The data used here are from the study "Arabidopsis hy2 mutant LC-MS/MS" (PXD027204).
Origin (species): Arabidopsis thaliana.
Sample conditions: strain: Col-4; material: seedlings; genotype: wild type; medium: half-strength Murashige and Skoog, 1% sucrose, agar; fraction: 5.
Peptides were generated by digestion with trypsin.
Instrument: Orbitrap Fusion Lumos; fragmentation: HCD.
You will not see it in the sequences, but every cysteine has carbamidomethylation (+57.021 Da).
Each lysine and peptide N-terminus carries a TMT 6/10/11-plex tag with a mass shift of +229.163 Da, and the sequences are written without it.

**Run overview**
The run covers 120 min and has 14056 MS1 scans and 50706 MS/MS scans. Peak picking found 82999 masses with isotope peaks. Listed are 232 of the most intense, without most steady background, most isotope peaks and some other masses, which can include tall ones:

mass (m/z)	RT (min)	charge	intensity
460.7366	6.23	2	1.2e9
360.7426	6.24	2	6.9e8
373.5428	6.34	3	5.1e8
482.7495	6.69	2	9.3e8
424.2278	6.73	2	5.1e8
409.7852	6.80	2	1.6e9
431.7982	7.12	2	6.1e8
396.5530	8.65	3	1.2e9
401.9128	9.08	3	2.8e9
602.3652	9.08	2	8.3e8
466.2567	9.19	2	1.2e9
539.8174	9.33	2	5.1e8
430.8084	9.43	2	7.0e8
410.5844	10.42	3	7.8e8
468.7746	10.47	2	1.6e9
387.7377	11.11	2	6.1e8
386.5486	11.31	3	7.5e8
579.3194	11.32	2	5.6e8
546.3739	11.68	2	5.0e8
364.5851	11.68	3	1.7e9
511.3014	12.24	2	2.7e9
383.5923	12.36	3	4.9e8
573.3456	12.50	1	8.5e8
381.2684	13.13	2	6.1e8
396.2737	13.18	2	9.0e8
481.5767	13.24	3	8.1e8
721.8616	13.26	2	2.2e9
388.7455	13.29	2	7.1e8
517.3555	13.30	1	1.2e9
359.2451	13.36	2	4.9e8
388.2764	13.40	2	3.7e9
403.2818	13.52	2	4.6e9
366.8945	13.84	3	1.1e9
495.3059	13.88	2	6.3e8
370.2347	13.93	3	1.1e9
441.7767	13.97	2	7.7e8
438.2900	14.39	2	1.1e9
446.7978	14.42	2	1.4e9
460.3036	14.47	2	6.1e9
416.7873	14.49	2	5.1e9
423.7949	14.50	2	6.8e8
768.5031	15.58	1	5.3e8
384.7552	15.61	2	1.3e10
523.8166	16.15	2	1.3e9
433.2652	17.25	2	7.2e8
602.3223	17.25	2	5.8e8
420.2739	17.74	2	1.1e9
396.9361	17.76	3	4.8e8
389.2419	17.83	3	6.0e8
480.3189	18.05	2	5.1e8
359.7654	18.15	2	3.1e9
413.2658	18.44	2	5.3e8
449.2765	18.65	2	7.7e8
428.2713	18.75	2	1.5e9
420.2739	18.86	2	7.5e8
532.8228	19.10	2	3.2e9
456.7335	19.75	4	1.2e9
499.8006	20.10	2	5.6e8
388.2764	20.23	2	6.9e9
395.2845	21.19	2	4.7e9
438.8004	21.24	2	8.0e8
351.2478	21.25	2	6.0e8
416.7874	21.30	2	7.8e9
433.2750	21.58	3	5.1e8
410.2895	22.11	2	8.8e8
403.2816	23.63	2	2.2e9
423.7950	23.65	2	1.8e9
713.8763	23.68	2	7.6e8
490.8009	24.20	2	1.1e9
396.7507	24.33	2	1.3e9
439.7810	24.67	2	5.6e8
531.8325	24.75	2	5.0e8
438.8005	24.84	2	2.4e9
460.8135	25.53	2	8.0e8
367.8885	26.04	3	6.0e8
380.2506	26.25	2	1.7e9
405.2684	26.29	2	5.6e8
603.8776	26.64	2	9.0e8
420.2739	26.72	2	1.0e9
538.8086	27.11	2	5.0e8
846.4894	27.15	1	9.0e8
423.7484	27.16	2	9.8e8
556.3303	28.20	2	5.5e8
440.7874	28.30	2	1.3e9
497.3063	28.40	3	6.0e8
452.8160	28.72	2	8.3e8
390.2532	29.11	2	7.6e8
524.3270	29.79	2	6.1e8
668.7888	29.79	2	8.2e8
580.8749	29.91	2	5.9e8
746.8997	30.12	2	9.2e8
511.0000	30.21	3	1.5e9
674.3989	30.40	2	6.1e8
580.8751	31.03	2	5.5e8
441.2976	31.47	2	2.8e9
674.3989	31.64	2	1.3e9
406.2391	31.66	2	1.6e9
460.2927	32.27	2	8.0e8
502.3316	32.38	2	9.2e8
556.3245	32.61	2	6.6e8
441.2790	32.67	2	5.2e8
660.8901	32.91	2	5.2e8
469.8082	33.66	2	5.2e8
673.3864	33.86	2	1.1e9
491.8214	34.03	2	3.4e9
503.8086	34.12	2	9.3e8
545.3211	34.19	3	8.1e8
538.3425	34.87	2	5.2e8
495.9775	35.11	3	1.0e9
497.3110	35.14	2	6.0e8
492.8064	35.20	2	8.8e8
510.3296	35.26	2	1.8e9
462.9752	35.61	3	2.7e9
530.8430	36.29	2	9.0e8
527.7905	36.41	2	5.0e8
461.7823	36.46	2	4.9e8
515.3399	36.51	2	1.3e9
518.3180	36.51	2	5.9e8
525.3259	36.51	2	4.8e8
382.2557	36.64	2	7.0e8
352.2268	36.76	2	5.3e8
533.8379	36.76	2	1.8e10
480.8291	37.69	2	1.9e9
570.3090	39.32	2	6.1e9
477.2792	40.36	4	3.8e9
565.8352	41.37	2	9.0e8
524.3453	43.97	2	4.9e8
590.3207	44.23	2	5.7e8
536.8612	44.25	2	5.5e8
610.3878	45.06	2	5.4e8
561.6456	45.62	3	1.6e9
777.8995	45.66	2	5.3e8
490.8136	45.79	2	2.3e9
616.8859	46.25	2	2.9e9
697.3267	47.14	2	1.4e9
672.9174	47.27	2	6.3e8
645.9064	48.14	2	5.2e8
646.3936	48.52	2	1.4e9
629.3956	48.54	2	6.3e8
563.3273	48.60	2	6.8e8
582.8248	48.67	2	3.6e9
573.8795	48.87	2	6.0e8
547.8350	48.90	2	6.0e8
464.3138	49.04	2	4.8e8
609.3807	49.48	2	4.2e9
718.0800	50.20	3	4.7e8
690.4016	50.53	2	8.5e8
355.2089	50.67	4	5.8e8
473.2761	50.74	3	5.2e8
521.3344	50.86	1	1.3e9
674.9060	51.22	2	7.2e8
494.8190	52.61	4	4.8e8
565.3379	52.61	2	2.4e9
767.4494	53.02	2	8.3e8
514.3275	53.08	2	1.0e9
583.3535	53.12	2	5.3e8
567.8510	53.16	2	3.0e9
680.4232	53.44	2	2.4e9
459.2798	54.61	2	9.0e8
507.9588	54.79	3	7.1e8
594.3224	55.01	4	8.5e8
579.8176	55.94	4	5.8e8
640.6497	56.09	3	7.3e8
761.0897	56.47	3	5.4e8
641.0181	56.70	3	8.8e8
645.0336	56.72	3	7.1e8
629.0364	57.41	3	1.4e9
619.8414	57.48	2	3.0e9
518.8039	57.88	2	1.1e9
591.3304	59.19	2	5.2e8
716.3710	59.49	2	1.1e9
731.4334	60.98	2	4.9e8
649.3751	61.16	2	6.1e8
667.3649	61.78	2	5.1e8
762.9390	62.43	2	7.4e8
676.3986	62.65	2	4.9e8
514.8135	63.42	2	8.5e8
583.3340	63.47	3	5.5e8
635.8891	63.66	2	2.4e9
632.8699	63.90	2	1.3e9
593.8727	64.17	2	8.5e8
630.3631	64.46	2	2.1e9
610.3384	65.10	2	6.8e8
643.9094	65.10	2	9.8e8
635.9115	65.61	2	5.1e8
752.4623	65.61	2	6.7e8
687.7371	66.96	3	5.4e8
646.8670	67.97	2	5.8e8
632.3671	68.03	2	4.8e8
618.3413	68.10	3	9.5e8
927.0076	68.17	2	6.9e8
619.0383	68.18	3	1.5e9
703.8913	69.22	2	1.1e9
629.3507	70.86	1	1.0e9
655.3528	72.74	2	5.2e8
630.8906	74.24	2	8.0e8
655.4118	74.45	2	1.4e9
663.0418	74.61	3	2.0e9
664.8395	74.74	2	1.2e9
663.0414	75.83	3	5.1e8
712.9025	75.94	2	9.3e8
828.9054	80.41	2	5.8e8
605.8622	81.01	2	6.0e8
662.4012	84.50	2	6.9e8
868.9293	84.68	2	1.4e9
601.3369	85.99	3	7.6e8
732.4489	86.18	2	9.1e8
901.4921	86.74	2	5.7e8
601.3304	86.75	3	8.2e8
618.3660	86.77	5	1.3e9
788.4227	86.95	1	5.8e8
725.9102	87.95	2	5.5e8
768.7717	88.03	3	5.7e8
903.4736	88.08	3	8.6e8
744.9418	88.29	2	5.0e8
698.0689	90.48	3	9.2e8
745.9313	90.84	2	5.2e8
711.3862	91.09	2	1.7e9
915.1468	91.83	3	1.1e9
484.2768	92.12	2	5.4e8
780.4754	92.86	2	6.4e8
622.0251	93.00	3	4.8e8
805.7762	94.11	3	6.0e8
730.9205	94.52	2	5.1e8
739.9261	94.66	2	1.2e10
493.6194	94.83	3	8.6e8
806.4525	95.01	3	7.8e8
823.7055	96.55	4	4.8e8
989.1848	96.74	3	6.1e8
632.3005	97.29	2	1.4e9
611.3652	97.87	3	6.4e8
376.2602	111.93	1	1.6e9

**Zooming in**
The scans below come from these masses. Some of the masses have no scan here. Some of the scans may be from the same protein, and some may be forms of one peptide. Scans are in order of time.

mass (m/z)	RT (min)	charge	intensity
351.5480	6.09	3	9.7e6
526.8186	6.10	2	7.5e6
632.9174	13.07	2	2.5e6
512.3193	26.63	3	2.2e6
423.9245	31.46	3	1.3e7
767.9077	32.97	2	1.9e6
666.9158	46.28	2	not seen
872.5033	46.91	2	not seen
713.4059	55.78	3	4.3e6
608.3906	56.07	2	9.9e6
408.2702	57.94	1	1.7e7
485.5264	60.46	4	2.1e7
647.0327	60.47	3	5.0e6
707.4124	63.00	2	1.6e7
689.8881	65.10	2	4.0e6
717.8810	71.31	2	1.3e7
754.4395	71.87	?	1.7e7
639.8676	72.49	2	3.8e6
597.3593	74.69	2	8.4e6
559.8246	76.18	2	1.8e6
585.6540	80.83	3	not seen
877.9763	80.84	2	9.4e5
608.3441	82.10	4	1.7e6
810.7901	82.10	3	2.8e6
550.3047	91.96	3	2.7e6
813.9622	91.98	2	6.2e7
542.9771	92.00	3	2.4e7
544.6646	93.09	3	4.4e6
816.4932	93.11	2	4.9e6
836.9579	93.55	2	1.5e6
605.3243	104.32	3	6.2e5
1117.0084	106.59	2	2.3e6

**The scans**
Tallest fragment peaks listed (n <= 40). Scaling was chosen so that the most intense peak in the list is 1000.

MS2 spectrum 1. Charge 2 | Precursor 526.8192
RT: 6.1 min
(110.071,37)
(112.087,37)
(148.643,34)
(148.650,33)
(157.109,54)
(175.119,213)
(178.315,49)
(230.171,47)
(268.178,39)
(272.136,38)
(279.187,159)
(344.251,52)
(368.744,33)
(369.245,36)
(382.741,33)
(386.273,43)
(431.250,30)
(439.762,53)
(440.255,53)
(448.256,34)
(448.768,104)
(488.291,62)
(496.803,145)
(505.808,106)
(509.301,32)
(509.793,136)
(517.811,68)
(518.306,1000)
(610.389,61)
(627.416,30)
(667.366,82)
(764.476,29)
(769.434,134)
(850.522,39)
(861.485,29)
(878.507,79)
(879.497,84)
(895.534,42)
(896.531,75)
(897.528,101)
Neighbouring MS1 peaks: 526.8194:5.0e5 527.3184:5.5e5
Peaks accounted for: {"110.07": "imm H", "112.09": "imm R-NH3", "157.11": "y1-H2O", "175.12": "y1", "230.17": "tag ion", "272.14": "y2-NH3", "382.74": "b5(2+)", "386.27": "b1", "431.25": "b6-NH3(2+)", "439.76": "b6(2+)", "517.81": "precursor-H2O(2+)", "518.31": "precursor-NH3(2+)", "610.39": "b4-NH3", "627.42": "b4", "667.37": "y6", "764.48": "b5", "861.49": "b6-NH3"}
Interpretation: RLAGHNR
Est. probability: 95%
From: Squamosa promoter-binding-like protein 14 (SPL14, Q8RY95)

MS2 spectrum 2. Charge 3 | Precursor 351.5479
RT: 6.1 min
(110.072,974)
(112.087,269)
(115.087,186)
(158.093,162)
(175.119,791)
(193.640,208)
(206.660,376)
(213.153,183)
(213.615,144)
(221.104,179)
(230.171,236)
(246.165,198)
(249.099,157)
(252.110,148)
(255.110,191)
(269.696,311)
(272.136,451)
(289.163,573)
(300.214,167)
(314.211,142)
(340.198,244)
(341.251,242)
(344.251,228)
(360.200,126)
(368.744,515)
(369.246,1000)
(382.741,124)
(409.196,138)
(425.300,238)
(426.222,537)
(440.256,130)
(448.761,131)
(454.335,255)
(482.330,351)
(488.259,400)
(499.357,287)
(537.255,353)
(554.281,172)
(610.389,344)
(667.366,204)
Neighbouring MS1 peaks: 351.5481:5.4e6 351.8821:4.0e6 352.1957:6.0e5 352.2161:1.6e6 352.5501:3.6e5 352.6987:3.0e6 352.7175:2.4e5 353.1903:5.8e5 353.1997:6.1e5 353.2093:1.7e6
The same neutral mass as scan 1, in a different charge state and at about the same time. The peaks in common include scan 1's b5(2+), y1 and y6.
Peaks accounted for: {"110.07": "imm H", "112.09": "imm R-NH3", "158.09": "y1-NH3", "175.12": "y1", "193.64": "b1(2+)", "213.62": "y3(2+)", "230.17": "tag ion", "252.11": "int(HN)", "272.14": "y2-NH3", "289.16": "y2", "314.21": "b4(2+)", "382.74": "b5(2+)", "409.20": "y3-NH3", "426.22": "y3", "482.33": "b2-NH3", "499.36": "b2", "537.26": "y5-NH3", "554.28": "y5", "610.39": "b4-NH3", "667.37": "y6"}
Interpretation: RLAGHNR
Est. probability: 99%
From: Squamosa promoter-binding-like protein 14 (SPL14, Q8RY95)

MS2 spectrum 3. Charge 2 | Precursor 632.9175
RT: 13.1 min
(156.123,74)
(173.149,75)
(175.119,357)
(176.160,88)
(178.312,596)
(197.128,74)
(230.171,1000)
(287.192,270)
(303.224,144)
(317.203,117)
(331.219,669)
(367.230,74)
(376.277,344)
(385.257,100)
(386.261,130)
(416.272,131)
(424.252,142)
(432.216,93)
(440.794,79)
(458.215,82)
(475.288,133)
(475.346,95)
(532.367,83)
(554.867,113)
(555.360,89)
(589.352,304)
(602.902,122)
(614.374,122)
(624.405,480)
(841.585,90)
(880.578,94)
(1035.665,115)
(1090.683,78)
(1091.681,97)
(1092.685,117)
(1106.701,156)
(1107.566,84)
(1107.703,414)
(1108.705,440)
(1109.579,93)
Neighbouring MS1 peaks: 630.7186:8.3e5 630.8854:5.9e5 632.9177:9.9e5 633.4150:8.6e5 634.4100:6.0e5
Peaks accounted for: {"175.12": "y1", "230.17": "tag ion", "287.19": "b1", "385.26": "y3", "424.25": "b2", "440.79": "b4(2+)", "624.41": "precursor-NH3(2+)", "841.59": "y5", "880.58": "b4"}
Interpretation: GHVKPIR
Est. probability: 80%
Could also be: none of these, 20%
From: Small ribosomal subunit protein eS26x (RPS26C, Q9LYK9), if the peptide is right

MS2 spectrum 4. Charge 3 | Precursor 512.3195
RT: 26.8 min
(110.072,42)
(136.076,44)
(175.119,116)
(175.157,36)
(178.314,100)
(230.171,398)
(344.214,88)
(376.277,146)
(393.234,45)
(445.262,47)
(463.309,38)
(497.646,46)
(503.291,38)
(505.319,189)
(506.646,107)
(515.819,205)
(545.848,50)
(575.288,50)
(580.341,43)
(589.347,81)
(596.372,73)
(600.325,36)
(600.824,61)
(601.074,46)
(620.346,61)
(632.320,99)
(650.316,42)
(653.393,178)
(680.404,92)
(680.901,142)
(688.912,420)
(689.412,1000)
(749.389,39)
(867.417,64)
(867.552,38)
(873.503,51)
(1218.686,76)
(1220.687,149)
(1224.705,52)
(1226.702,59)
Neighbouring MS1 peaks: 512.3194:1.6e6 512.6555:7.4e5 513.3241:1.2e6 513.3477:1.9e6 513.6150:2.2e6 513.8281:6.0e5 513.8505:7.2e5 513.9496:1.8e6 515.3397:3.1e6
Peaks accounted for: {"230.17": "tag ion", "344.21": "b1", "376.28": "y1", "445.26": "b2", "505.32": "y2", "506.65": "precursor-NH3(3+)", "515.82": "b5(2+)", "545.85": "y5(2+)", "580.34": "b6(2+)", "596.37": "y6(2+)", "620.35": "y3"}
Interpretation: NTIKDEK
Est. probability: 99%
From: Heat shock 70 kDa protein 4 (HSP70-4, Q9LHA8) (or a close relative)

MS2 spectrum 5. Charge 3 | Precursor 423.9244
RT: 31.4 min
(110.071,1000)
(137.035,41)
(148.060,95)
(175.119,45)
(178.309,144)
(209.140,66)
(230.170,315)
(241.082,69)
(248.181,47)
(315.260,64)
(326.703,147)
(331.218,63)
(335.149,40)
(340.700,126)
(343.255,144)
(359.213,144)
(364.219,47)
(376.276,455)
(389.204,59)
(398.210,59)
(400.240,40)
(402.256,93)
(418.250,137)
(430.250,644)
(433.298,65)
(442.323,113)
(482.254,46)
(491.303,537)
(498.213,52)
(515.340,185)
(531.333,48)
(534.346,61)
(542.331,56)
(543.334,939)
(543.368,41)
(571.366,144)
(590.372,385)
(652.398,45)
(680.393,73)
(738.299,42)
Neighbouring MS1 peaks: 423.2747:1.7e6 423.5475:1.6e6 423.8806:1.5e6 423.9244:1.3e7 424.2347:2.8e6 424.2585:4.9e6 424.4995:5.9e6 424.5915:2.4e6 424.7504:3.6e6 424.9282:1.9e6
Peaks accounted for: {"110.07": "imm H", "230.17": "tag ion", "331.22": "a1", "340.70": "b4(2+)", "359.21": "b1", "364.22": "y4(2+)", "376.28": "y1", "402.26": "a2", "418.25": "precursor-NH3(3+)", "430.25": "b2", "491.30": "y2", "515.34": "a3", "543.33": "b3", "590.37": "y3", "652.40": "a4", "680.39": "b4"}
Interpretation: EALHVDK
Est. probability: 99%
From: Serine carboxypeptidase-like 9 (SCPL9, O64811)

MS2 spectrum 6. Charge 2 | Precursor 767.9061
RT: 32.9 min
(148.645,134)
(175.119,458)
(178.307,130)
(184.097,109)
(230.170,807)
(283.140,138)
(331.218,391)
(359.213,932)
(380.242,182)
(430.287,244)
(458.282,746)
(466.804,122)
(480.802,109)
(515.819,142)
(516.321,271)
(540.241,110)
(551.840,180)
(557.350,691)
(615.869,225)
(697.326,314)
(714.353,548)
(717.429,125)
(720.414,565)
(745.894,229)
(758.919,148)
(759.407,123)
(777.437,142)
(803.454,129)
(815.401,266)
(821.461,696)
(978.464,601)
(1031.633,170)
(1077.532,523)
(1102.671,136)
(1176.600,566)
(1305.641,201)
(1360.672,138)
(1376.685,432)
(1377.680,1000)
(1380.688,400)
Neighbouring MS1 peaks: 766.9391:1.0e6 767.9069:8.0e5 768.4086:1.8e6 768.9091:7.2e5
Peaks accounted for: {"175.12": "y1", "230.17": "tag ion", "283.14": "int(PGQ)", "331.22": "a1", "359.21": "b1", "430.29": "a2", "458.28": "b2", "540.24": "int(PGQQE)", "557.35": "b3", "697.33": "y6-NH3", "714.35": "y6", "720.41": "b4", "803.45": "b5-H2O", "815.40": "y7", "821.46": "b5", "978.46": "y8", "1077.53": "y9", "1176.60": "y10"}
Interpretation: EVVYTPGQQER
Est. probability: 99%
From: 5'-3' exoribonuclease 3 (XRN3, Q9FQ03)

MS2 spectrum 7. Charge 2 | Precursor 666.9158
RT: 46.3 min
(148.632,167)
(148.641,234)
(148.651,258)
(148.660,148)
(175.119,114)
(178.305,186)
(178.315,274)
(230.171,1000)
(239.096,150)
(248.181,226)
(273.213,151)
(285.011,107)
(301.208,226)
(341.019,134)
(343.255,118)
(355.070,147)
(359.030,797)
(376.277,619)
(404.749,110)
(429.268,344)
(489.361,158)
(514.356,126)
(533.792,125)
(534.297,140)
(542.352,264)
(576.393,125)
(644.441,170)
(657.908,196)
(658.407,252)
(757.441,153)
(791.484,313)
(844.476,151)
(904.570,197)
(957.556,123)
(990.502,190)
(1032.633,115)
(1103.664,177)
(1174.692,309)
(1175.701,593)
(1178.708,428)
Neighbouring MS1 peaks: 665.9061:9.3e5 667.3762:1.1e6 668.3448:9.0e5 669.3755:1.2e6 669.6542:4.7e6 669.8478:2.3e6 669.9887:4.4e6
Peaks accounted for: {"230.17": "tag ion", "273.21": "a1", "301.21": "b1", "376.28": "y1", "429.27": "b2", "489.36": "y2", "514.36": "a3", "542.35": "b3", "576.39": "y3", "657.91": "precursor-H2O(2+)", "658.41": "precursor-NH3(2+)", "757.44": "b5", "791.48": "y5", "844.48": "b6", "904.57": "y6", "957.56": "b7", "1032.63": "y7"}
Interpretation: AQLTNSLK
Est. probability: 99%
From: Protein NRT1/ PTR FAMILY 4.6 (NPF4.6, Q8H157)

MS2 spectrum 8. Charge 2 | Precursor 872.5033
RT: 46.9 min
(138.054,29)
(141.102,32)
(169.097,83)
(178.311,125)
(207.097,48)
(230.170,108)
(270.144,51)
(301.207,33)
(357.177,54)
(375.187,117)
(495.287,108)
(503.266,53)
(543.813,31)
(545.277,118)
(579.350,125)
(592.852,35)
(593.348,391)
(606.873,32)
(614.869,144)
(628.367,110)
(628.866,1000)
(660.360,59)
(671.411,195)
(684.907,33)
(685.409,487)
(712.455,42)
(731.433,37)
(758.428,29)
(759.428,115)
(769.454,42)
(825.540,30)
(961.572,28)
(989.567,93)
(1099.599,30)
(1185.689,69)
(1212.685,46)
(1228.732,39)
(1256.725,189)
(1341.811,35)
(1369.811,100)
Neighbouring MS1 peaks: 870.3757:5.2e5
Peaks accounted for: {"141.10": "int(PA-CO)", "169.10": "int(PA)", "207.10": "y2", "230.17": "tag ion", "270.14": "int(PAT)", "301.21": "b1", "357.18": "y4-H2O", "375.19": "y4", "543.81": "b6(2+)", "545.28": "b3", "593.35": "b7(2+)", "628.87": "b8(2+)", "685.41": "b9(2+)", "769.45": "b11(2+)", "961.57": "a5", "989.57": "b5", "1185.69": "b7", "1228.73": "a8", "1256.73": "b8", "1341.81": "a9", "1369.81": "b9"}
Interpretation: AEDSKPVAIPATS
Est. probability: 99%
From: 26S proteasome non-ATPase regulatory subunit 7 homolog A (RPN8A, O24412)

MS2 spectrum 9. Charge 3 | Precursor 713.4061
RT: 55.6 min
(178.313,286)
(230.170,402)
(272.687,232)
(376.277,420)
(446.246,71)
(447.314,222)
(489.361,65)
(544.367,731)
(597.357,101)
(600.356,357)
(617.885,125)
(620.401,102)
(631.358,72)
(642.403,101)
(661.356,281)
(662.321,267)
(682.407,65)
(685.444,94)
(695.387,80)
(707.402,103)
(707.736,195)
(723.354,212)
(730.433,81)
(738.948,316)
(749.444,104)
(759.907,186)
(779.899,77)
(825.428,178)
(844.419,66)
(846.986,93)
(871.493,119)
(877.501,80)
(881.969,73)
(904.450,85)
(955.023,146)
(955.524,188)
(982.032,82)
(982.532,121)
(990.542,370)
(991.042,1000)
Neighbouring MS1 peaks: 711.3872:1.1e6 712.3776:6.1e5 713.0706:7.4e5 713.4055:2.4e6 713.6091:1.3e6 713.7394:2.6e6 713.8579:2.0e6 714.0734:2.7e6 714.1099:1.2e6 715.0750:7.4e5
Peaks accounted for: {"230.17": "tag ion", "376.28": "y1", "446.25": "b2", "489.36": "y2", "617.89": "y6(2+)", "620.40": "y3", "631.36": "b7(2+)", "662.32": "b4", "682.41": "y7(2+)", "695.39": "b8(2+)", "707.40": "precursor-H2O(3+)", "707.74": "precursor-NH3(3+)", "730.43": "y8-NH3(2+)", "738.95": "y8(2+)", "749.44": "y4", "759.91": "b9(2+)", "825.43": "b10(2+)", "846.99": "y10(2+)", "877.50": "y5", "881.97": "b11(2+)", "904.45": "b6"}
Interpretation: SETDLEKQEMIK
Est. probability: 99%
From: Chloroplastic lipocalin (CHL, Q9STS7)

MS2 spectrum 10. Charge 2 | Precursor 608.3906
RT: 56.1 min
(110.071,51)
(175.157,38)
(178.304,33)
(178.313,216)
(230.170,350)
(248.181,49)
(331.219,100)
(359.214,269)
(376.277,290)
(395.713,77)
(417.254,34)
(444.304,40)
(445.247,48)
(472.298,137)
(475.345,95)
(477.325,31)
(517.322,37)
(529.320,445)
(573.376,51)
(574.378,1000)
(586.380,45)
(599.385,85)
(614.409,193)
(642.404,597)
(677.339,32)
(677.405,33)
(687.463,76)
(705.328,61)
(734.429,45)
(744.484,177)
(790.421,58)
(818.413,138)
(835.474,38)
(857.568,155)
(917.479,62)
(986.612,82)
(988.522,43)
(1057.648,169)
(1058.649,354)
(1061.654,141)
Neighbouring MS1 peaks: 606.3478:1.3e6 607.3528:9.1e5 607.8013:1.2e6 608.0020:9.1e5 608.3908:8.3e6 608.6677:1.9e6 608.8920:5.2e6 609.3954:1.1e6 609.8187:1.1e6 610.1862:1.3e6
Peaks accounted for: {"230.17": "tag ion", "331.22": "a1", "359.21": "b1", "376.28": "y1", "444.30": "a2", "472.30": "b2", "477.33": "y2", "529.32": "b3", "574.38": "y3", "599.39": "precursor-H2O(2+)", "614.41": "a4", "642.40": "b4", "687.46": "y4", "744.48": "y5", "857.57": "y6"}
Interpretation: ELGIPTK
Est. probability: 99%
From: 26S proteasome non-ATPase regulatory subunit 7 homolog A (RPN8A, O24412) (or a close relative)

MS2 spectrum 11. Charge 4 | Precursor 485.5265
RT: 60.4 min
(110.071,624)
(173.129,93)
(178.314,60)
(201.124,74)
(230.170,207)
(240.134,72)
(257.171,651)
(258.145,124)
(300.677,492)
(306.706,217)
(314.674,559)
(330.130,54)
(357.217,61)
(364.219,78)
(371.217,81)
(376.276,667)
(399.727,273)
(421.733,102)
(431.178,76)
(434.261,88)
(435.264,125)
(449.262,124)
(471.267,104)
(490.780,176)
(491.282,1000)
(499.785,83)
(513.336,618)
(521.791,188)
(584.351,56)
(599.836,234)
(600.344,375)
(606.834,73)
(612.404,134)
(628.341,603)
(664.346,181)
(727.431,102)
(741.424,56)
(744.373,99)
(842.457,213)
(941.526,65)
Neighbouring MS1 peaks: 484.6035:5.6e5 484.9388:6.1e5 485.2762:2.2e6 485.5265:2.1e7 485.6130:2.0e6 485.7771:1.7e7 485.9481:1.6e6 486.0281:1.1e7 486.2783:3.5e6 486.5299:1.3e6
Peaks accounted for: {"110.07": "imm H", "173.13": "int(VT-CO)", "201.12": "int(VT)", "230.17": "tag ion", "240.13": "int(GVT-H2O)", "257.17": "y2(2+)", "258.15": "int(GVT)", "306.71": "y3(2+)", "314.67": "b4(2+)", "330.13": "int(VDD)", "364.22": "y4(2+)", "371.22": "b5(2+)", "376.28": "y1", "399.73": "b6(2+)", "421.73": "y5(2+)", "431.18": "int(TVDD)", "434.26": "b2", "449.26": "b7(2+)", "471.27": "y6(2+)", "490.78": "b8-H2O(2+)", "491.28": "b3", "499.79": "b8(2+)", "513.34": "y2", "521.79": "y7(2+)", "599.84": "y9(2+)", "600.34": "a4", "606.83": "b10(2+)", "612.40": "y3", "628.34": "b4", "664.35": "b11(2+)", "727.43": "y4", "741.42": "b5", "842.46": "y5", "941.53": "y6"}
Interpretation: GFGHIGVTVDDVHK
Est. probability: 99%
From: Lactoylglutathione lyase (At1g08110, Q8H0V3)

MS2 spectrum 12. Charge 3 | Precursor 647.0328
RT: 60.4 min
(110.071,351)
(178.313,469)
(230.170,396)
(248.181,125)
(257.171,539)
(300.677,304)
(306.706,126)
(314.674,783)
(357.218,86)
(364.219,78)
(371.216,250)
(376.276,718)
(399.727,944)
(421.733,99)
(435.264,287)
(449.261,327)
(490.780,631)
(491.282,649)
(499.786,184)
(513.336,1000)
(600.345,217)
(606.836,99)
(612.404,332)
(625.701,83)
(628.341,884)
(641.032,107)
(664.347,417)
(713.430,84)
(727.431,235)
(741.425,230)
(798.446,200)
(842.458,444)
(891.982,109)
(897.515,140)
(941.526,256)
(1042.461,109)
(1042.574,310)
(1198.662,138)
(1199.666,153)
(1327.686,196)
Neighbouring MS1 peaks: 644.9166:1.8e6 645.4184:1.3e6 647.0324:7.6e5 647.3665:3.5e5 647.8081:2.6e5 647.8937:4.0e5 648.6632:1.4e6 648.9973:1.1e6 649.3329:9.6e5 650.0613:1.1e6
Same neutral mass as scan 11, at another charge and at about the same time. Recurring here: that scan's y2(2+), y3, y3(2+), y4, y4(2+), y5, y5(2+) and y6.
Peaks accounted for: {"110.07": "imm H", "230.17": "tag ion", "257.17": "y2(2+)", "306.71": "y3(2+)", "314.67": "b4(2+)", "364.22": "y4(2+)", "371.22": "b5(2+)", "376.28": "y1", "399.73": "b6(2+)", "421.73": "y5(2+)", "449.26": "b7(2+)", "490.78": "b8-H2O(2+)", "491.28": "b3", "499.79": "b8(2+)", "513.34": "y2", "600.35": "a4", "606.84": "b10(2+)", "612.40": "y3", "628.34": "b4", "641.03": "precursor-H2O(3+)", "664.35": "b11(2+)", "713.43": "a5", "727.43": "y4", "741.43": "b5", "798.45": "b6", "842.46": "y5", "897.52": "b7", "941.53": "y6", "1042.57": "y7", "1198.66": "y9", "1199.67": "y9+i", "1327.69": "b11"}
Interpretation: GFGHIGVTVDDVHK
Est. probability: 99%
From: Lactoylglutathione lyase (At1g08110, Q8H0V3)

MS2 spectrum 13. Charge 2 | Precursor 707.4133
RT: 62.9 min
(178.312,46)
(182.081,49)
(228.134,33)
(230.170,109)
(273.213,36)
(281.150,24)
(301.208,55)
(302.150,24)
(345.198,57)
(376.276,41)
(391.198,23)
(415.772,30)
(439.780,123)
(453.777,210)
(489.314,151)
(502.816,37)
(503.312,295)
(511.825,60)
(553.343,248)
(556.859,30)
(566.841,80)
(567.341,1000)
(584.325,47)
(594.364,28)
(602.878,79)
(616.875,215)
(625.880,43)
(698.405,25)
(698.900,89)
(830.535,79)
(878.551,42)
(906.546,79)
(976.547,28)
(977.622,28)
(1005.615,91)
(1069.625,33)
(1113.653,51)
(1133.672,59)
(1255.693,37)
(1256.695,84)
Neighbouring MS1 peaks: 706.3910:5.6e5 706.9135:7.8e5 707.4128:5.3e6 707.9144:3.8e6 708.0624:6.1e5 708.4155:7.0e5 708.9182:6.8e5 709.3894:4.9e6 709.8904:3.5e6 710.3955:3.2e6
Peaks accounted for: {"182.08": "y1", "228.13": "int(VQ)", "230.17": "tag ion", "281.15": "y2", "345.20": "b1", "391.20": "y3-H2O", "453.78": "b4(2+)", "503.31": "b5(2+)", "567.34": "b6(2+)", "616.88": "b7(2+)", "698.41": "precursor-H2O(2+)", "698.90": "precursor-NH3(2+)", "878.55": "a4", "906.55": "b4", "977.62": "a5", "1005.62": "b5", "1069.63": "y7", "1133.67": "b6"}
Interpretation: DKGFVQVY
Est. probability: 98%
From: Chloroplastic lipocalin (CHL, Q9STS7)

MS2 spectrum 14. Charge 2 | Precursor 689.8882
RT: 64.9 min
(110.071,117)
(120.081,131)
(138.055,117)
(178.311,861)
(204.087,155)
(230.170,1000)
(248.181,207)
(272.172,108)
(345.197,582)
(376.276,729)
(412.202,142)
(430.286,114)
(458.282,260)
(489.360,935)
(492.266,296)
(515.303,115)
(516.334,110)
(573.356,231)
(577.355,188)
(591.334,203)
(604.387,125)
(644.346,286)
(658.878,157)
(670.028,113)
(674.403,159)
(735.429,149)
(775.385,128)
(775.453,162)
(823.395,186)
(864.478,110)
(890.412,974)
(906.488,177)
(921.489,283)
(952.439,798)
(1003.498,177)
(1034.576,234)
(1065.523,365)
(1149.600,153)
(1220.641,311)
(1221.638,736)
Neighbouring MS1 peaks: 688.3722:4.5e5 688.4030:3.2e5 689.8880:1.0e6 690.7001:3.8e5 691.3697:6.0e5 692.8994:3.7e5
Peaks accounted for: {"230.17": "tag ion", "345.20": "b1", "376.28": "y1", "430.29": "a2", "458.28": "b2", "489.36": "y2", "515.30": "b3", "604.39": "y3", "644.35": "b4", "735.43": "y4", "775.39": "b5", "864.48": "y5", "890.41": "b6", "921.49": "y6", "1003.50": "b7", "1034.58": "y7"}
Interpretation: DLGEMDIK
Est. probability: 99%
From: 5'-3' exoribonuclease 3 (XRN3, Q9FQ03)

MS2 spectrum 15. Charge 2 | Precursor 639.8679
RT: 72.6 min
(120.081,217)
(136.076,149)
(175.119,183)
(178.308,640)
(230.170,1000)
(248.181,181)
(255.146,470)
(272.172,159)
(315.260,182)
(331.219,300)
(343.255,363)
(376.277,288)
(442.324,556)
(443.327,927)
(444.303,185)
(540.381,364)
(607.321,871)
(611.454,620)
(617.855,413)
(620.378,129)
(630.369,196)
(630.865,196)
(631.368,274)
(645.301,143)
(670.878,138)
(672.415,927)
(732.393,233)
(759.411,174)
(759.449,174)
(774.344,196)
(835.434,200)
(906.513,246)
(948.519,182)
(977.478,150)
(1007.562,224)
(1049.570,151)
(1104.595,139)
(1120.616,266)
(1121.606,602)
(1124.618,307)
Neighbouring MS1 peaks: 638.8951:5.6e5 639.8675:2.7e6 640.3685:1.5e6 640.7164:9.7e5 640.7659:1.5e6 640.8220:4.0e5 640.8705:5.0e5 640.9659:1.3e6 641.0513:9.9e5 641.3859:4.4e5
Peaks accounted for: {"120.08": "imm F", "175.12": "y1", "230.17": "tag ion", "255.15": "y2-NH3", "272.17": "y2", "331.22": "b1", "444.30": "b2", "607.32": "y5", "630.87": "precursor-H2O(2+)", "631.37": "precursor-H2O(2+)+i", "672.42": "b4", "759.45": "b5", "835.43": "y7", "906.51": "b6", "948.52": "y8", "1007.56": "b7"}
Interpretation: TIIDSFTPR
Est. probability: 99%
From: FT-interacting protein 4 (FTIP4, Q9C8H3) (or a close relative)

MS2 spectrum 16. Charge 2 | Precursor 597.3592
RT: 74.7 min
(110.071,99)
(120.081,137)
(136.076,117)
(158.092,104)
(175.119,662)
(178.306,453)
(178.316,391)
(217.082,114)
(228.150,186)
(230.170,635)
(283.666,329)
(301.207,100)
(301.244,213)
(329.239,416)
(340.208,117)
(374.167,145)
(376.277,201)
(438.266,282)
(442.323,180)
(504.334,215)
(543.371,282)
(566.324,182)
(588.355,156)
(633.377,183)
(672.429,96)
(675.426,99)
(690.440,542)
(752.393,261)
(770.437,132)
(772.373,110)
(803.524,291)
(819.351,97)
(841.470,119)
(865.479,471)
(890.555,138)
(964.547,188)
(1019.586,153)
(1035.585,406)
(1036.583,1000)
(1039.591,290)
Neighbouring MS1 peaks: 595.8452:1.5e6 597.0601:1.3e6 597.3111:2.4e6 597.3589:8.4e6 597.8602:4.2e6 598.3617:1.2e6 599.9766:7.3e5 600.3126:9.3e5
Peaks accounted for: {"120.08": "imm F", "158.09": "y1-NH3", "175.12": "y1", "217.08": "int(SE)", "230.17": "tag ion", "301.24": "a1", "329.24": "b1", "374.17": "y3-NH3", "442.32": "b2", "543.37": "b3", "588.36": "precursor-H2O(2+)", "672.43": "b4-H2O", "690.44": "b4", "752.39": "y6", "803.52": "b5", "865.48": "y7", "890.56": "b6"}
Interpretation: VITFISER
Est. probability: 99%
From: Glutathione S-transferase U24 (GSTU24, Q9SHH6)
Apparently also in the isolation window: AHQLVM[Oxidation]DGFNWAHEQK/4 at m/z 597.06, with y1 376.28, b2 438.27, y2 504.33, b3 566.32, y3 633.38, y4 770.44, y5 841.47

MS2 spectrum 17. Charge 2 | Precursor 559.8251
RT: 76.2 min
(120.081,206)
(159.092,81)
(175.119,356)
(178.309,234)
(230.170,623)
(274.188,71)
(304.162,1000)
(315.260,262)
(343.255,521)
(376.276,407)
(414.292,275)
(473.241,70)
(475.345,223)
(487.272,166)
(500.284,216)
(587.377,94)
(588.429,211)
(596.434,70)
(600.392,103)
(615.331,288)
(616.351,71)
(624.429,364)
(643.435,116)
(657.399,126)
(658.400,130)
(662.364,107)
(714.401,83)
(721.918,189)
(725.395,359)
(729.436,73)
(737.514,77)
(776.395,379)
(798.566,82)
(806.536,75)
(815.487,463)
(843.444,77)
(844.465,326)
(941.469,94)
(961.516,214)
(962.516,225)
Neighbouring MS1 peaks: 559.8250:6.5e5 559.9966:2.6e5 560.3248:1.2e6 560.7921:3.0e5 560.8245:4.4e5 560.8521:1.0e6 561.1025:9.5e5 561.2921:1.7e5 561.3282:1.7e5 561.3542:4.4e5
Peaks accounted for: {"120.08": "imm F", "175.12": "y1", "230.17": "tag ion", "304.16": "y2", "315.26": "a1", "343.26": "b1", "473.24": "int(PFID)", "587.38": "b3", "776.40": "y6", "815.49": "b5"}
Interpretation: LPFIDER
Est. probability: 80%
Could also be: none of these, 20%
From: 5'-3' exoribonuclease 3 (XRN3, Q9FQ03), if the peptide is right

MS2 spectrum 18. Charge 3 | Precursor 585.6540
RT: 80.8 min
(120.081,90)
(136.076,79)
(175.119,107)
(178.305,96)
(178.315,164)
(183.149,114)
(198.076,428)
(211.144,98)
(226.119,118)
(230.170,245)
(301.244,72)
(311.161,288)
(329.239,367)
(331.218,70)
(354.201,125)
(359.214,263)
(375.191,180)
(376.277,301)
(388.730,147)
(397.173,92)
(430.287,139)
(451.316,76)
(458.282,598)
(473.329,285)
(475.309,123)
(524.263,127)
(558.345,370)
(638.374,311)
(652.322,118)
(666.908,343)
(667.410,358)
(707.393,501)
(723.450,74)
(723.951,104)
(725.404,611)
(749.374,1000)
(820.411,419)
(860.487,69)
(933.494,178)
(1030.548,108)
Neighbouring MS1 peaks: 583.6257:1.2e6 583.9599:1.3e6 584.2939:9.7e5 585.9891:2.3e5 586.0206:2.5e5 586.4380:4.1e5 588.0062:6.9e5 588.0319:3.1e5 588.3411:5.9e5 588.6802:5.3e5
Peaks accounted for: {"136.08": "imm Y", "175.12": "y1", "183.15": "int(PL-CO)", "211.14": "int(PL)", "226.12": "int(PQ)", "230.17": "tag ion", "301.24": "a1", "329.24": "b1", "375.19": "y5(2+)", "397.17": "int(PPDS)", "524.26": "y3", "638.37": "b4", "652.32": "y4", "707.39": "b5-H2O", "725.40": "b5", "749.37": "y5", "820.41": "y6", "933.49": "y7", "1030.55": "y8"}
Interpretation: VPPDSPLAPQWYR
Est. probability: 99%
From: FT-interacting protein 4 (FTIP4, Q9C8H3) (or a close relative)

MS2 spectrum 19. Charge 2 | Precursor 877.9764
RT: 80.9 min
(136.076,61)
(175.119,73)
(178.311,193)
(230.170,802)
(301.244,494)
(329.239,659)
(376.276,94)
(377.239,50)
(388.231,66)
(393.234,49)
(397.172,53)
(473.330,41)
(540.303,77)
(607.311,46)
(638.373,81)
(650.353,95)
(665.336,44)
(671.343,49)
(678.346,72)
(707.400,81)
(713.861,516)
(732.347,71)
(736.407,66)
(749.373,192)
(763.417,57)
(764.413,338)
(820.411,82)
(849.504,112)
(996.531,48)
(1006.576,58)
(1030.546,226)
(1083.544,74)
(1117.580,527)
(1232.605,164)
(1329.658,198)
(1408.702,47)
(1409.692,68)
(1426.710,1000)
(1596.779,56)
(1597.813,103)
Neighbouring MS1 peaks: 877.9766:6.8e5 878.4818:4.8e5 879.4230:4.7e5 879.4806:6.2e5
Same neutral mass as scan 18, in a different charge state and at about the same time. Recurring here: that scan's b1, b4, y1, y5, y6 and y8.
Peaks accounted for: {"136.08": "imm Y", "175.12": "y1", "230.17": "tag ion", "301.24": "a1", "329.24": "b1", "397.17": "int(PPDS)", "607.31": "int(PPDSPL)", "638.37": "b4", "665.34": "y11(2+)", "713.86": "y12(2+)", "732.35": "y5-NH3", "749.37": "y5", "820.41": "y6", "1006.58": "b8", "1030.55": "y8", "1117.58": "y9", "1232.61": "y10", "1329.66": "y11", "1408.70": "y12-H2O", "1409.69": "y12-NH3", "1426.71": "y12"}
Interpretation: VPPDSPLAPQWYR
Est. probability: 99%
From: FT-interacting protein 4 (FTIP4, Q9C8H3) (or a close relative)

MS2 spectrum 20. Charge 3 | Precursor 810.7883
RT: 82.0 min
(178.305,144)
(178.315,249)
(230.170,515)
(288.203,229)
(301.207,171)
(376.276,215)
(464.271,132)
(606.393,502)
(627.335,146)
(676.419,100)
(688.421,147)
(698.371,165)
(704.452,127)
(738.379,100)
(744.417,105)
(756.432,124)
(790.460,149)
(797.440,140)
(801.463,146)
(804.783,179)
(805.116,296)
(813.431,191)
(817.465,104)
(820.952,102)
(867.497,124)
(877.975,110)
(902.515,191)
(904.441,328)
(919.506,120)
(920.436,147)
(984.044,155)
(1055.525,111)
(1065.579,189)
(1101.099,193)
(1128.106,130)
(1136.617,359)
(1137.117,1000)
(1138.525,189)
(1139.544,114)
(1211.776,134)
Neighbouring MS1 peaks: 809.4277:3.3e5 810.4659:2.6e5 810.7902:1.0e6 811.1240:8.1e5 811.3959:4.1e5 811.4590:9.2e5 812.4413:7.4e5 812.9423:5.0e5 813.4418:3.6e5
Peaks accounted for: {"230.17": "tag ion", "301.21": "b1", "376.28": "y1", "464.27": "b2", "627.34": "b3", "676.42": "y4", "688.42": "y8(2+)", "698.37": "b4", "756.43": "b9(2+)", "790.46": "y5", "797.44": "b5", "804.78": "precursor-H2O(3+)", "805.12": "precursor-NH3(3+)", "817.47": "y10(2+)", "820.95": "b10(2+)", "877.98": "b11(2+)", "902.52": "y12(2+)", "919.51": "y6", "984.04": "y13(2+)", "1055.53": "b7", "1065.58": "y14(2+)"}
Interpretation: AYYAVEEVKENATQK
Est. probability: 99%
From: 26S proteasome non-ATPase regulatory subunit 7 homolog A (RPN8A, O24412) (or a close relative)

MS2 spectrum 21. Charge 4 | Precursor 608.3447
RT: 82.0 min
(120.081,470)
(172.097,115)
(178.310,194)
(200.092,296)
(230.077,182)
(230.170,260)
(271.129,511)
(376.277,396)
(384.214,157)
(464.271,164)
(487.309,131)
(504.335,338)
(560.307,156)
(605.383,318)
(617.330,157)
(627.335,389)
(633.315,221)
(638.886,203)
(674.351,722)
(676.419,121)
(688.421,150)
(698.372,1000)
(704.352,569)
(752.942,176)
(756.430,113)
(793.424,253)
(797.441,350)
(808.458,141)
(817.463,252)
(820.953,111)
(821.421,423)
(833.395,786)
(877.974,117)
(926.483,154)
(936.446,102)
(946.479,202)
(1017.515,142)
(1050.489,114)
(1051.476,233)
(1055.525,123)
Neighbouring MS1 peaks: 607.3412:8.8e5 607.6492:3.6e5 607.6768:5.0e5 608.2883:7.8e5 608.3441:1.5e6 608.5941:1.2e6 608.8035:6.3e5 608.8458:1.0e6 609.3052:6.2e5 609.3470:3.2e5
Same neutral mass as scan 20, at another charge and at about the same time. The peaks in common include scan 20's b7, b9(2+), b10(2+), b11(2+), y1, y4, y8(2+) and y10(2+).
Peaks accounted for: {"230.17": "tag ion", "376.28": "y1", "464.27": "b2", "487.31": "y2-NH3", "504.34": "y2", "605.38": "y3", "627.34": "b3", "638.89": "y7(2+)", "676.42": "y4", "688.42": "y8(2+)", "698.37": "b4", "752.94": "y9(2+)", "756.43": "b9(2+)", "797.44": "b5", "808.46": "y10-H2O(2+)", "817.46": "y10(2+)", "820.95": "b10(2+)", "877.97": "b11(2+)", "926.48": "b6", "1055.53": "b7"}
Interpretation: AYYAVEEVKENATQK
Est. probability: 99%
From: 26S proteasome non-ATPase regulatory subunit 7 homolog A (RPN8A, O24412) (or a close relative)

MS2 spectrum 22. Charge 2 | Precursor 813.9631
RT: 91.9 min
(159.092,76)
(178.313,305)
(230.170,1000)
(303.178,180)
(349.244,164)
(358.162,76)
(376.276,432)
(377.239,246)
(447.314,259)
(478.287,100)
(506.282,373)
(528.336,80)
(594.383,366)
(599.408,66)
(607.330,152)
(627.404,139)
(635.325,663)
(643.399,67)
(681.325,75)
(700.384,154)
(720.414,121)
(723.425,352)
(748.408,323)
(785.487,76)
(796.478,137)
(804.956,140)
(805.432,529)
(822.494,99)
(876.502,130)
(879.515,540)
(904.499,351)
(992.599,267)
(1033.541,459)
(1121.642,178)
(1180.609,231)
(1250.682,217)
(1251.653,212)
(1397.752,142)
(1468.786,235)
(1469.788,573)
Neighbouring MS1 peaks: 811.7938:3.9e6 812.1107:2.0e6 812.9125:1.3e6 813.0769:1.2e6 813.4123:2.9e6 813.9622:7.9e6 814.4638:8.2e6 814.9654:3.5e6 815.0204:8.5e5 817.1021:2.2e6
Peaks accounted for: {"230.17": "tag ion", "349.24": "a1", "376.28": "y1", "377.24": "b1", "447.31": "y2", "478.29": "a2", "506.28": "b2", "594.38": "y3", "607.33": "a3", "635.33": "b3", "720.41": "a4", "723.43": "y4", "748.41": "b4", "804.96": "precursor-H2O(2+)", "805.43": "b5", "822.49": "y5", "876.50": "a6", "879.52": "y6", "904.50": "b6", "992.60": "y7", "1033.54": "b7", "1121.64": "y8", "1180.61": "b8", "1250.68": "y9", "1251.65": "b9"}
Interpretation: FEELGVEFAK
Est. probability: 99%
From: Lactoylglutathione lyase (At1g08110, Q8H0V3)

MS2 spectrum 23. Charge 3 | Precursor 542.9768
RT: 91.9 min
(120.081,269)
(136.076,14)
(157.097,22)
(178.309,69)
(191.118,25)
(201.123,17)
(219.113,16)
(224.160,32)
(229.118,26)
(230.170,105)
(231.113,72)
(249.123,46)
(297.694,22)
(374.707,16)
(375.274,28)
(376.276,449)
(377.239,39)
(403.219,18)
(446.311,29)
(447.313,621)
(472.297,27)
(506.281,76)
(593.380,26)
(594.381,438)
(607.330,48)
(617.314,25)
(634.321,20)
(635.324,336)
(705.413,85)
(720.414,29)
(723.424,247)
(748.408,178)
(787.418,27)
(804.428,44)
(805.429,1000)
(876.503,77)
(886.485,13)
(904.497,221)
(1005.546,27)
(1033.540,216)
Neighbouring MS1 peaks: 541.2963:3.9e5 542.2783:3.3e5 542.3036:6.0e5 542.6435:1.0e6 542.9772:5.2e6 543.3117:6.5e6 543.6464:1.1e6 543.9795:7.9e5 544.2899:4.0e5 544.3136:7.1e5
The same neutral mass as scan 22, at another charge and at about the same time. Recurring here: that scan's b4, b5, b6, b7, y1, y2, y3 and y4.
Peaks accounted for: {"120.08": "imm F", "157.10": "int(GV)", "191.12": "int(FA-CO)", "201.12": "int(VE-CO)", "219.11": "int(FA)", "224.16": "y2(2+)", "229.12": "int(VE)", "230.17": "tag ion", "297.69": "y3(2+)", "376.28": "y1", "377.24": "b1", "447.31": "y2", "506.28": "b2", "594.38": "y3", "607.33": "a3", "617.31": "b3-H2O", "635.32": "b3", "705.41": "y4-H2O", "720.41": "a4", "723.42": "y4", "748.41": "b4", "787.42": "b5-H2O", "805.43": "b5", "876.50": "a6", "886.49": "b6-H2O", "904.50": "b6", "1005.55": "a7", "1033.54": "b7"}
Interpretation: FEELGVEFAK
Est. probability: 99%
From: Lactoylglutathione lyase (At1g08110, Q8H0V3)

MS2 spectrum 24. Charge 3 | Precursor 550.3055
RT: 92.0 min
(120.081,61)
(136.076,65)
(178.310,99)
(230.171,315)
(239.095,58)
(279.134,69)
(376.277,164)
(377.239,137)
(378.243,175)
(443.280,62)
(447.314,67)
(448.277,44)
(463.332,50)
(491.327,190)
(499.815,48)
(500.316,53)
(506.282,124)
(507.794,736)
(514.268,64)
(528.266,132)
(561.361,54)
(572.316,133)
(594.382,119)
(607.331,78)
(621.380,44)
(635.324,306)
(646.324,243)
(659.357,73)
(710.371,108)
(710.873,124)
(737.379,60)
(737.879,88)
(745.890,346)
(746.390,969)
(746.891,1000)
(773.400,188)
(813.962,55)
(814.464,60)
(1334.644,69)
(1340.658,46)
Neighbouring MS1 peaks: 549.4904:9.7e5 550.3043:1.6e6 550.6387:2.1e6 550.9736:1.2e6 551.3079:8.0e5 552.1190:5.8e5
Relative to scan 22, the neutral mass is about 21.98 Da heavier. Shared peaks include scan 22's b1, b2, b3, y1, y2 and y3.
Peaks accounted for: {"120.08": "imm F", "230.17": "tag ion", "376.28": "y1", "377.24": "b1", "447.31": "y2", "506.28": "b2", "507.79": "y7(2+)", "572.32": "y8(2+)", "594.38": "y3", "607.33": "a3", "635.32": "b3"}
Interpretation: FEELGVEFAK with a sodium ion in place of a proton (+21.982 Da) (unlocalised)
Est. probability: 90%
From: Lactoylglutathione lyase (At1g08110, Q8H0V3)

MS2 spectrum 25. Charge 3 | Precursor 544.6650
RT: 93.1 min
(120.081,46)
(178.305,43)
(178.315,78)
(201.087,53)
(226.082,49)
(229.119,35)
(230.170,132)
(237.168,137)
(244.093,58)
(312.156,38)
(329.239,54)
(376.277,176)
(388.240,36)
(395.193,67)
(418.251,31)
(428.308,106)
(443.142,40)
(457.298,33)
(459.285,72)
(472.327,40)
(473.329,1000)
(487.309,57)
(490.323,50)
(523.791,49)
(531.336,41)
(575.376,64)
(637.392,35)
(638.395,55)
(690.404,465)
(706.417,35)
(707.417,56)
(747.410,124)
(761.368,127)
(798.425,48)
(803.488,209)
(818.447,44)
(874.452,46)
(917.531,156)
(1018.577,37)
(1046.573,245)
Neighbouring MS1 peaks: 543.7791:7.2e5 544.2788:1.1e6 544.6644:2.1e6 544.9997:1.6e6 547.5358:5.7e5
Peaks accounted for: {"120.08": "imm F", "226.08": "int(NE-H2O)", "229.12": "int(DL)", "230.17": "tag ion", "237.17": "y2(2+)", "244.09": "int(NE)", "329.24": "b1", "376.28": "y1", "428.31": "b2", "473.33": "y2", "575.38": "b3", "690.40": "b4", "803.49": "b5", "917.53": "b6", "1018.58": "a7", "1046.57": "b7"}
Interpretation: VVFDLNEIPK
Est. probability: 99%
From: FT-interacting protein 4 (FTIP4, Q9C8H3)

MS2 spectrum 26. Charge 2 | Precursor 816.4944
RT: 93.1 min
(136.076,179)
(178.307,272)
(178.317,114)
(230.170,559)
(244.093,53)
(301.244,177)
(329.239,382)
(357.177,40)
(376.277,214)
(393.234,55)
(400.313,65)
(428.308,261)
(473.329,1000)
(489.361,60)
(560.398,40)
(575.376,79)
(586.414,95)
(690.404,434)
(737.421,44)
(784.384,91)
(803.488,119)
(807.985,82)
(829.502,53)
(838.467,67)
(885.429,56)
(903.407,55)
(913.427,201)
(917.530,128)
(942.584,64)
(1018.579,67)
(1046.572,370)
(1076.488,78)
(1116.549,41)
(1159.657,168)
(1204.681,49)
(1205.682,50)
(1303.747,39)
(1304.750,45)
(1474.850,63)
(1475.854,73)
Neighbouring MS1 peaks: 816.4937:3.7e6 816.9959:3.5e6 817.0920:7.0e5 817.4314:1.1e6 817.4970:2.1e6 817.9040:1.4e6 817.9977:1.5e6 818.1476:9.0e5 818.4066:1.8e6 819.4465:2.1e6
Same neutral mass as scan 25, in a different charge state and at about the same time. Recurring here: scan 25's b2, b3, b4, b5, b6, b7, y1 and y2.
Peaks accounted for: {"230.17": "tag ion", "244.09": "int(NE)", "301.24": "a1", "329.24": "b1", "357.18": "int(LNE)", "376.28": "y1", "400.31": "a2", "428.31": "b2", "473.33": "y2", "575.38": "b3", "586.41": "y3", "690.40": "b4", "803.49": "b5", "807.99": "precursor-NH3(2+)", "829.50": "y5", "917.53": "b6", "942.58": "y6", "1018.58": "a7", "1046.57": "b7", "1159.66": "b8", "1204.68": "y8", "1205.68": "y8+i", "1303.75": "y9", "1304.75": "y9+i"}
Interpretation: VVFDLNEIPK
Est. probability: 99%
From: FT-interacting protein 4 (FTIP4, Q9C8H3)

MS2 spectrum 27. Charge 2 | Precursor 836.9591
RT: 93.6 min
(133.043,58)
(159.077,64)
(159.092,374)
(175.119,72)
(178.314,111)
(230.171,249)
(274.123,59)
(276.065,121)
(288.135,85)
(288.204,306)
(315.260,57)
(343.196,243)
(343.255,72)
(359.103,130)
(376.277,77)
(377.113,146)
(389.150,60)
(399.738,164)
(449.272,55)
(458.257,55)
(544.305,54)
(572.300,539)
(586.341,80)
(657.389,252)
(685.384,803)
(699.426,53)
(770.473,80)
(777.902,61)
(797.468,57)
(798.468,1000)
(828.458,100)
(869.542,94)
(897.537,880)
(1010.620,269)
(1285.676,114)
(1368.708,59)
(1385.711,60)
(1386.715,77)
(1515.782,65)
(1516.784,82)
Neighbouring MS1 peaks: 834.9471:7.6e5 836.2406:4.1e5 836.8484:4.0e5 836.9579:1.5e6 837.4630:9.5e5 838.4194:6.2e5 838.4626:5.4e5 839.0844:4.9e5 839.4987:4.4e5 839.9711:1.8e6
Peaks accounted for: {"175.12": "y1", "230.17": "tag ion", "288.20": "y2", "315.26": "a1", "343.26": "b1", "586.34": "b3", "699.43": "b4", "1385.71": "b10", "1386.72": "b10+i"}
Interpretation: INELEQSINDLR
Est. probability: 90%
From: Heat shock factor-binding protein (HSBP, Q8GW48)

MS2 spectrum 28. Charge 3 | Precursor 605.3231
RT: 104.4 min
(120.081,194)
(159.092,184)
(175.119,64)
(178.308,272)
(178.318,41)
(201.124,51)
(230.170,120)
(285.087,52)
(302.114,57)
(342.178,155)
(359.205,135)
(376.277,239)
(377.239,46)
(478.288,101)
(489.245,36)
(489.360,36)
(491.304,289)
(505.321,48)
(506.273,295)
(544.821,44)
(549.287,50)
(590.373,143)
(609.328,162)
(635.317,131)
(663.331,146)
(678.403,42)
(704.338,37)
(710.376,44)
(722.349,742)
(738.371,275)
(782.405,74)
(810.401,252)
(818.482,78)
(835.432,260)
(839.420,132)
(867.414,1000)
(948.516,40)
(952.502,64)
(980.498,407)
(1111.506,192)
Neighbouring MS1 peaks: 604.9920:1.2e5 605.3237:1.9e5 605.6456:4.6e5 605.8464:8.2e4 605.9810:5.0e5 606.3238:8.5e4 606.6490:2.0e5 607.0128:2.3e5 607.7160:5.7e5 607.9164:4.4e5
Peaks accounted for: {"120.08": "imm F", "159.09": "imm W", "230.17": "tag ion", "376.28": "y1", "377.24": "b1", "491.30": "y2", "549.29": "b3", "590.37": "y3", "663.33": "b4", "782.41": "a5", "810.40": "b5", "818.48": "y5", "1111.51": "b7"}
Interpretation: FGDNFWDLVDK
Est. probability: 99%
From: Protein PHLOEM PROTEIN 2-LIKE A5 (PP2A5, Q9C5Q9)
Apparently also in the isolation window: FTMEELISEFPSR/3 at m/z 605.65, with y1 175.12, y3 359.21, b2 478.29, y4 506.27, b3 609.33, y5 635.32, y6 722.35, b4 738.37, y7 835.43, b5 867.41, y8 948.52, b6 980.50

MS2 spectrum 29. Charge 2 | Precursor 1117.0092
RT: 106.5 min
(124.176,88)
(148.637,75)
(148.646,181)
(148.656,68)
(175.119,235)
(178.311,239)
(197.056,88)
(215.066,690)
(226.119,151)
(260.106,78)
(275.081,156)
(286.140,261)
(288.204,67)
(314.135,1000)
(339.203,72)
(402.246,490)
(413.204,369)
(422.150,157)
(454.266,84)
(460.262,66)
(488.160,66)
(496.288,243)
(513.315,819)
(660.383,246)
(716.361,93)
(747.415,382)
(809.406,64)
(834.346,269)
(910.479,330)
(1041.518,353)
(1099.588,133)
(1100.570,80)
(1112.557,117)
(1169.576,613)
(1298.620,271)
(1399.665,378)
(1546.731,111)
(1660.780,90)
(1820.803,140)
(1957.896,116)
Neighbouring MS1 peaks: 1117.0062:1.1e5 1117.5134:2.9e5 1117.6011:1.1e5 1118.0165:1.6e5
Peaks accounted for: no ion series assigned
Interpretation: unassigned

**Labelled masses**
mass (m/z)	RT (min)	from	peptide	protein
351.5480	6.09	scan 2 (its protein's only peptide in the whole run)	RLAGHNR	SPL14 (rests on one peptide)
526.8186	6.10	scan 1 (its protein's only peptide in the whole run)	RLAGHNR	SPL14 (rests on one peptide)
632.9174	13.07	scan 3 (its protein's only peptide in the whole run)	GHVKPIR (uncertain)	RPS26C, if the peptide is right (rests on one peptide)
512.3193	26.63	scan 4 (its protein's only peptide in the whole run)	NTIKDEK	HSP70-4 (or a close relative) (rests on one peptide)
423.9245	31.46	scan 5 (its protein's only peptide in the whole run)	EALHVDK	SCPL9 (rests on one peptide)
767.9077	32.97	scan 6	EVVYTPGQQER	XRN3
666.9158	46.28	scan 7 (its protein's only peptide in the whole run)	AQLTNSLK	NPF4.6 (rests on one peptide)
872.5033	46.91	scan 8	AEDSKPVAIPATS	RPN8A
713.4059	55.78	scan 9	SETDLEKQEMIK	CHL
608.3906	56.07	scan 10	ELGIPTK	RPN8A (or a close relative)
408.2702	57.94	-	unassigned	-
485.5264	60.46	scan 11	GFGHIGVTVDDVHK	At1g08110
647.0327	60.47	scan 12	GFGHIGVTVDDVHK	At1g08110
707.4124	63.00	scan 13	DKGFVQVY	CHL
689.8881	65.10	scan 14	DLGEMDIK	XRN3
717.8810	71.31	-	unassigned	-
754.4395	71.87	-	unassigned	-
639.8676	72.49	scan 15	TIIDSFTPR	FTIP4 (or a close relative)
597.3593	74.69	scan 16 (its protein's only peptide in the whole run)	VITFISER	GSTU24 (rests on one peptide)
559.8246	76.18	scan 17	LPFIDER (uncertain)	XRN3, if the peptide is right
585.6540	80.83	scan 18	VPPDSPLAPQWYR	FTIP4 (or a close relative)
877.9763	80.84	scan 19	VPPDSPLAPQWYR	FTIP4 (or a close relative)
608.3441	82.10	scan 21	AYYAVEEVKENATQK	RPN8A (or a close relative)
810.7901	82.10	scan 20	AYYAVEEVKENATQK	RPN8A (or a close relative)
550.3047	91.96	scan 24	FEELGVEFAK with a sodium ion in place of a proton (+21.982 Da) (unlocalised)	At1g08110
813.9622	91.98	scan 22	FEELGVEFAK	At1g08110
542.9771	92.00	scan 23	FEELGVEFAK	At1g08110
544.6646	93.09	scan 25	VVFDLNEIPK	FTIP4
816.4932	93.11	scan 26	VVFDLNEIPK	FTIP4
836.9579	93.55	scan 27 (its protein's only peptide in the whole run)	INELEQSINDLR	HSBP (rests on one peptide)
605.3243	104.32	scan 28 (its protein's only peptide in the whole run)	FGDNFWDLVDK	PP2A5 (rests on one peptide)
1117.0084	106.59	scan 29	unassigned	-

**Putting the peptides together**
- Scans 6 and 14: 2 peptides of 5'-3' exoribonuclease 3 (XRN3, Q9FQ03). These scans cover residues 253-263 and 601-608 of its 1020 residues. Scan 17 may belong here too.
- Scans 8, 10, 20 and 21: 3 peptides of 26S proteasome non-ATPase regulatory subunit 7 homolog A (RPN8A, O24412). These scans cover residues 137-158 and 296-308 of its 308 residues. 2 of the peptides could also come from a close relative.
- Scans 9 and 13: 2 peptides of Chloroplastic lipocalin (CHL, Q9STS7). These scans cover residues 210-221 and 257-264 of its 353 residues.
- Scans 11, 12, 22, 23 and 24: 2 peptides of Lactoylglutathione lyase (At1g08110, Q8H0V3). These scans cover residues 121-134 and 139-148 of its 185 residues.
- Scans 15, 18, 19, 25 and 26: 3 peptides of FT-interacting protein 4 (FTIP4, Q9C8H3). These scans cover residues 120-129, 131-143 and 405-413 of its 776 residues. 2 of the peptides could also come from a close relative.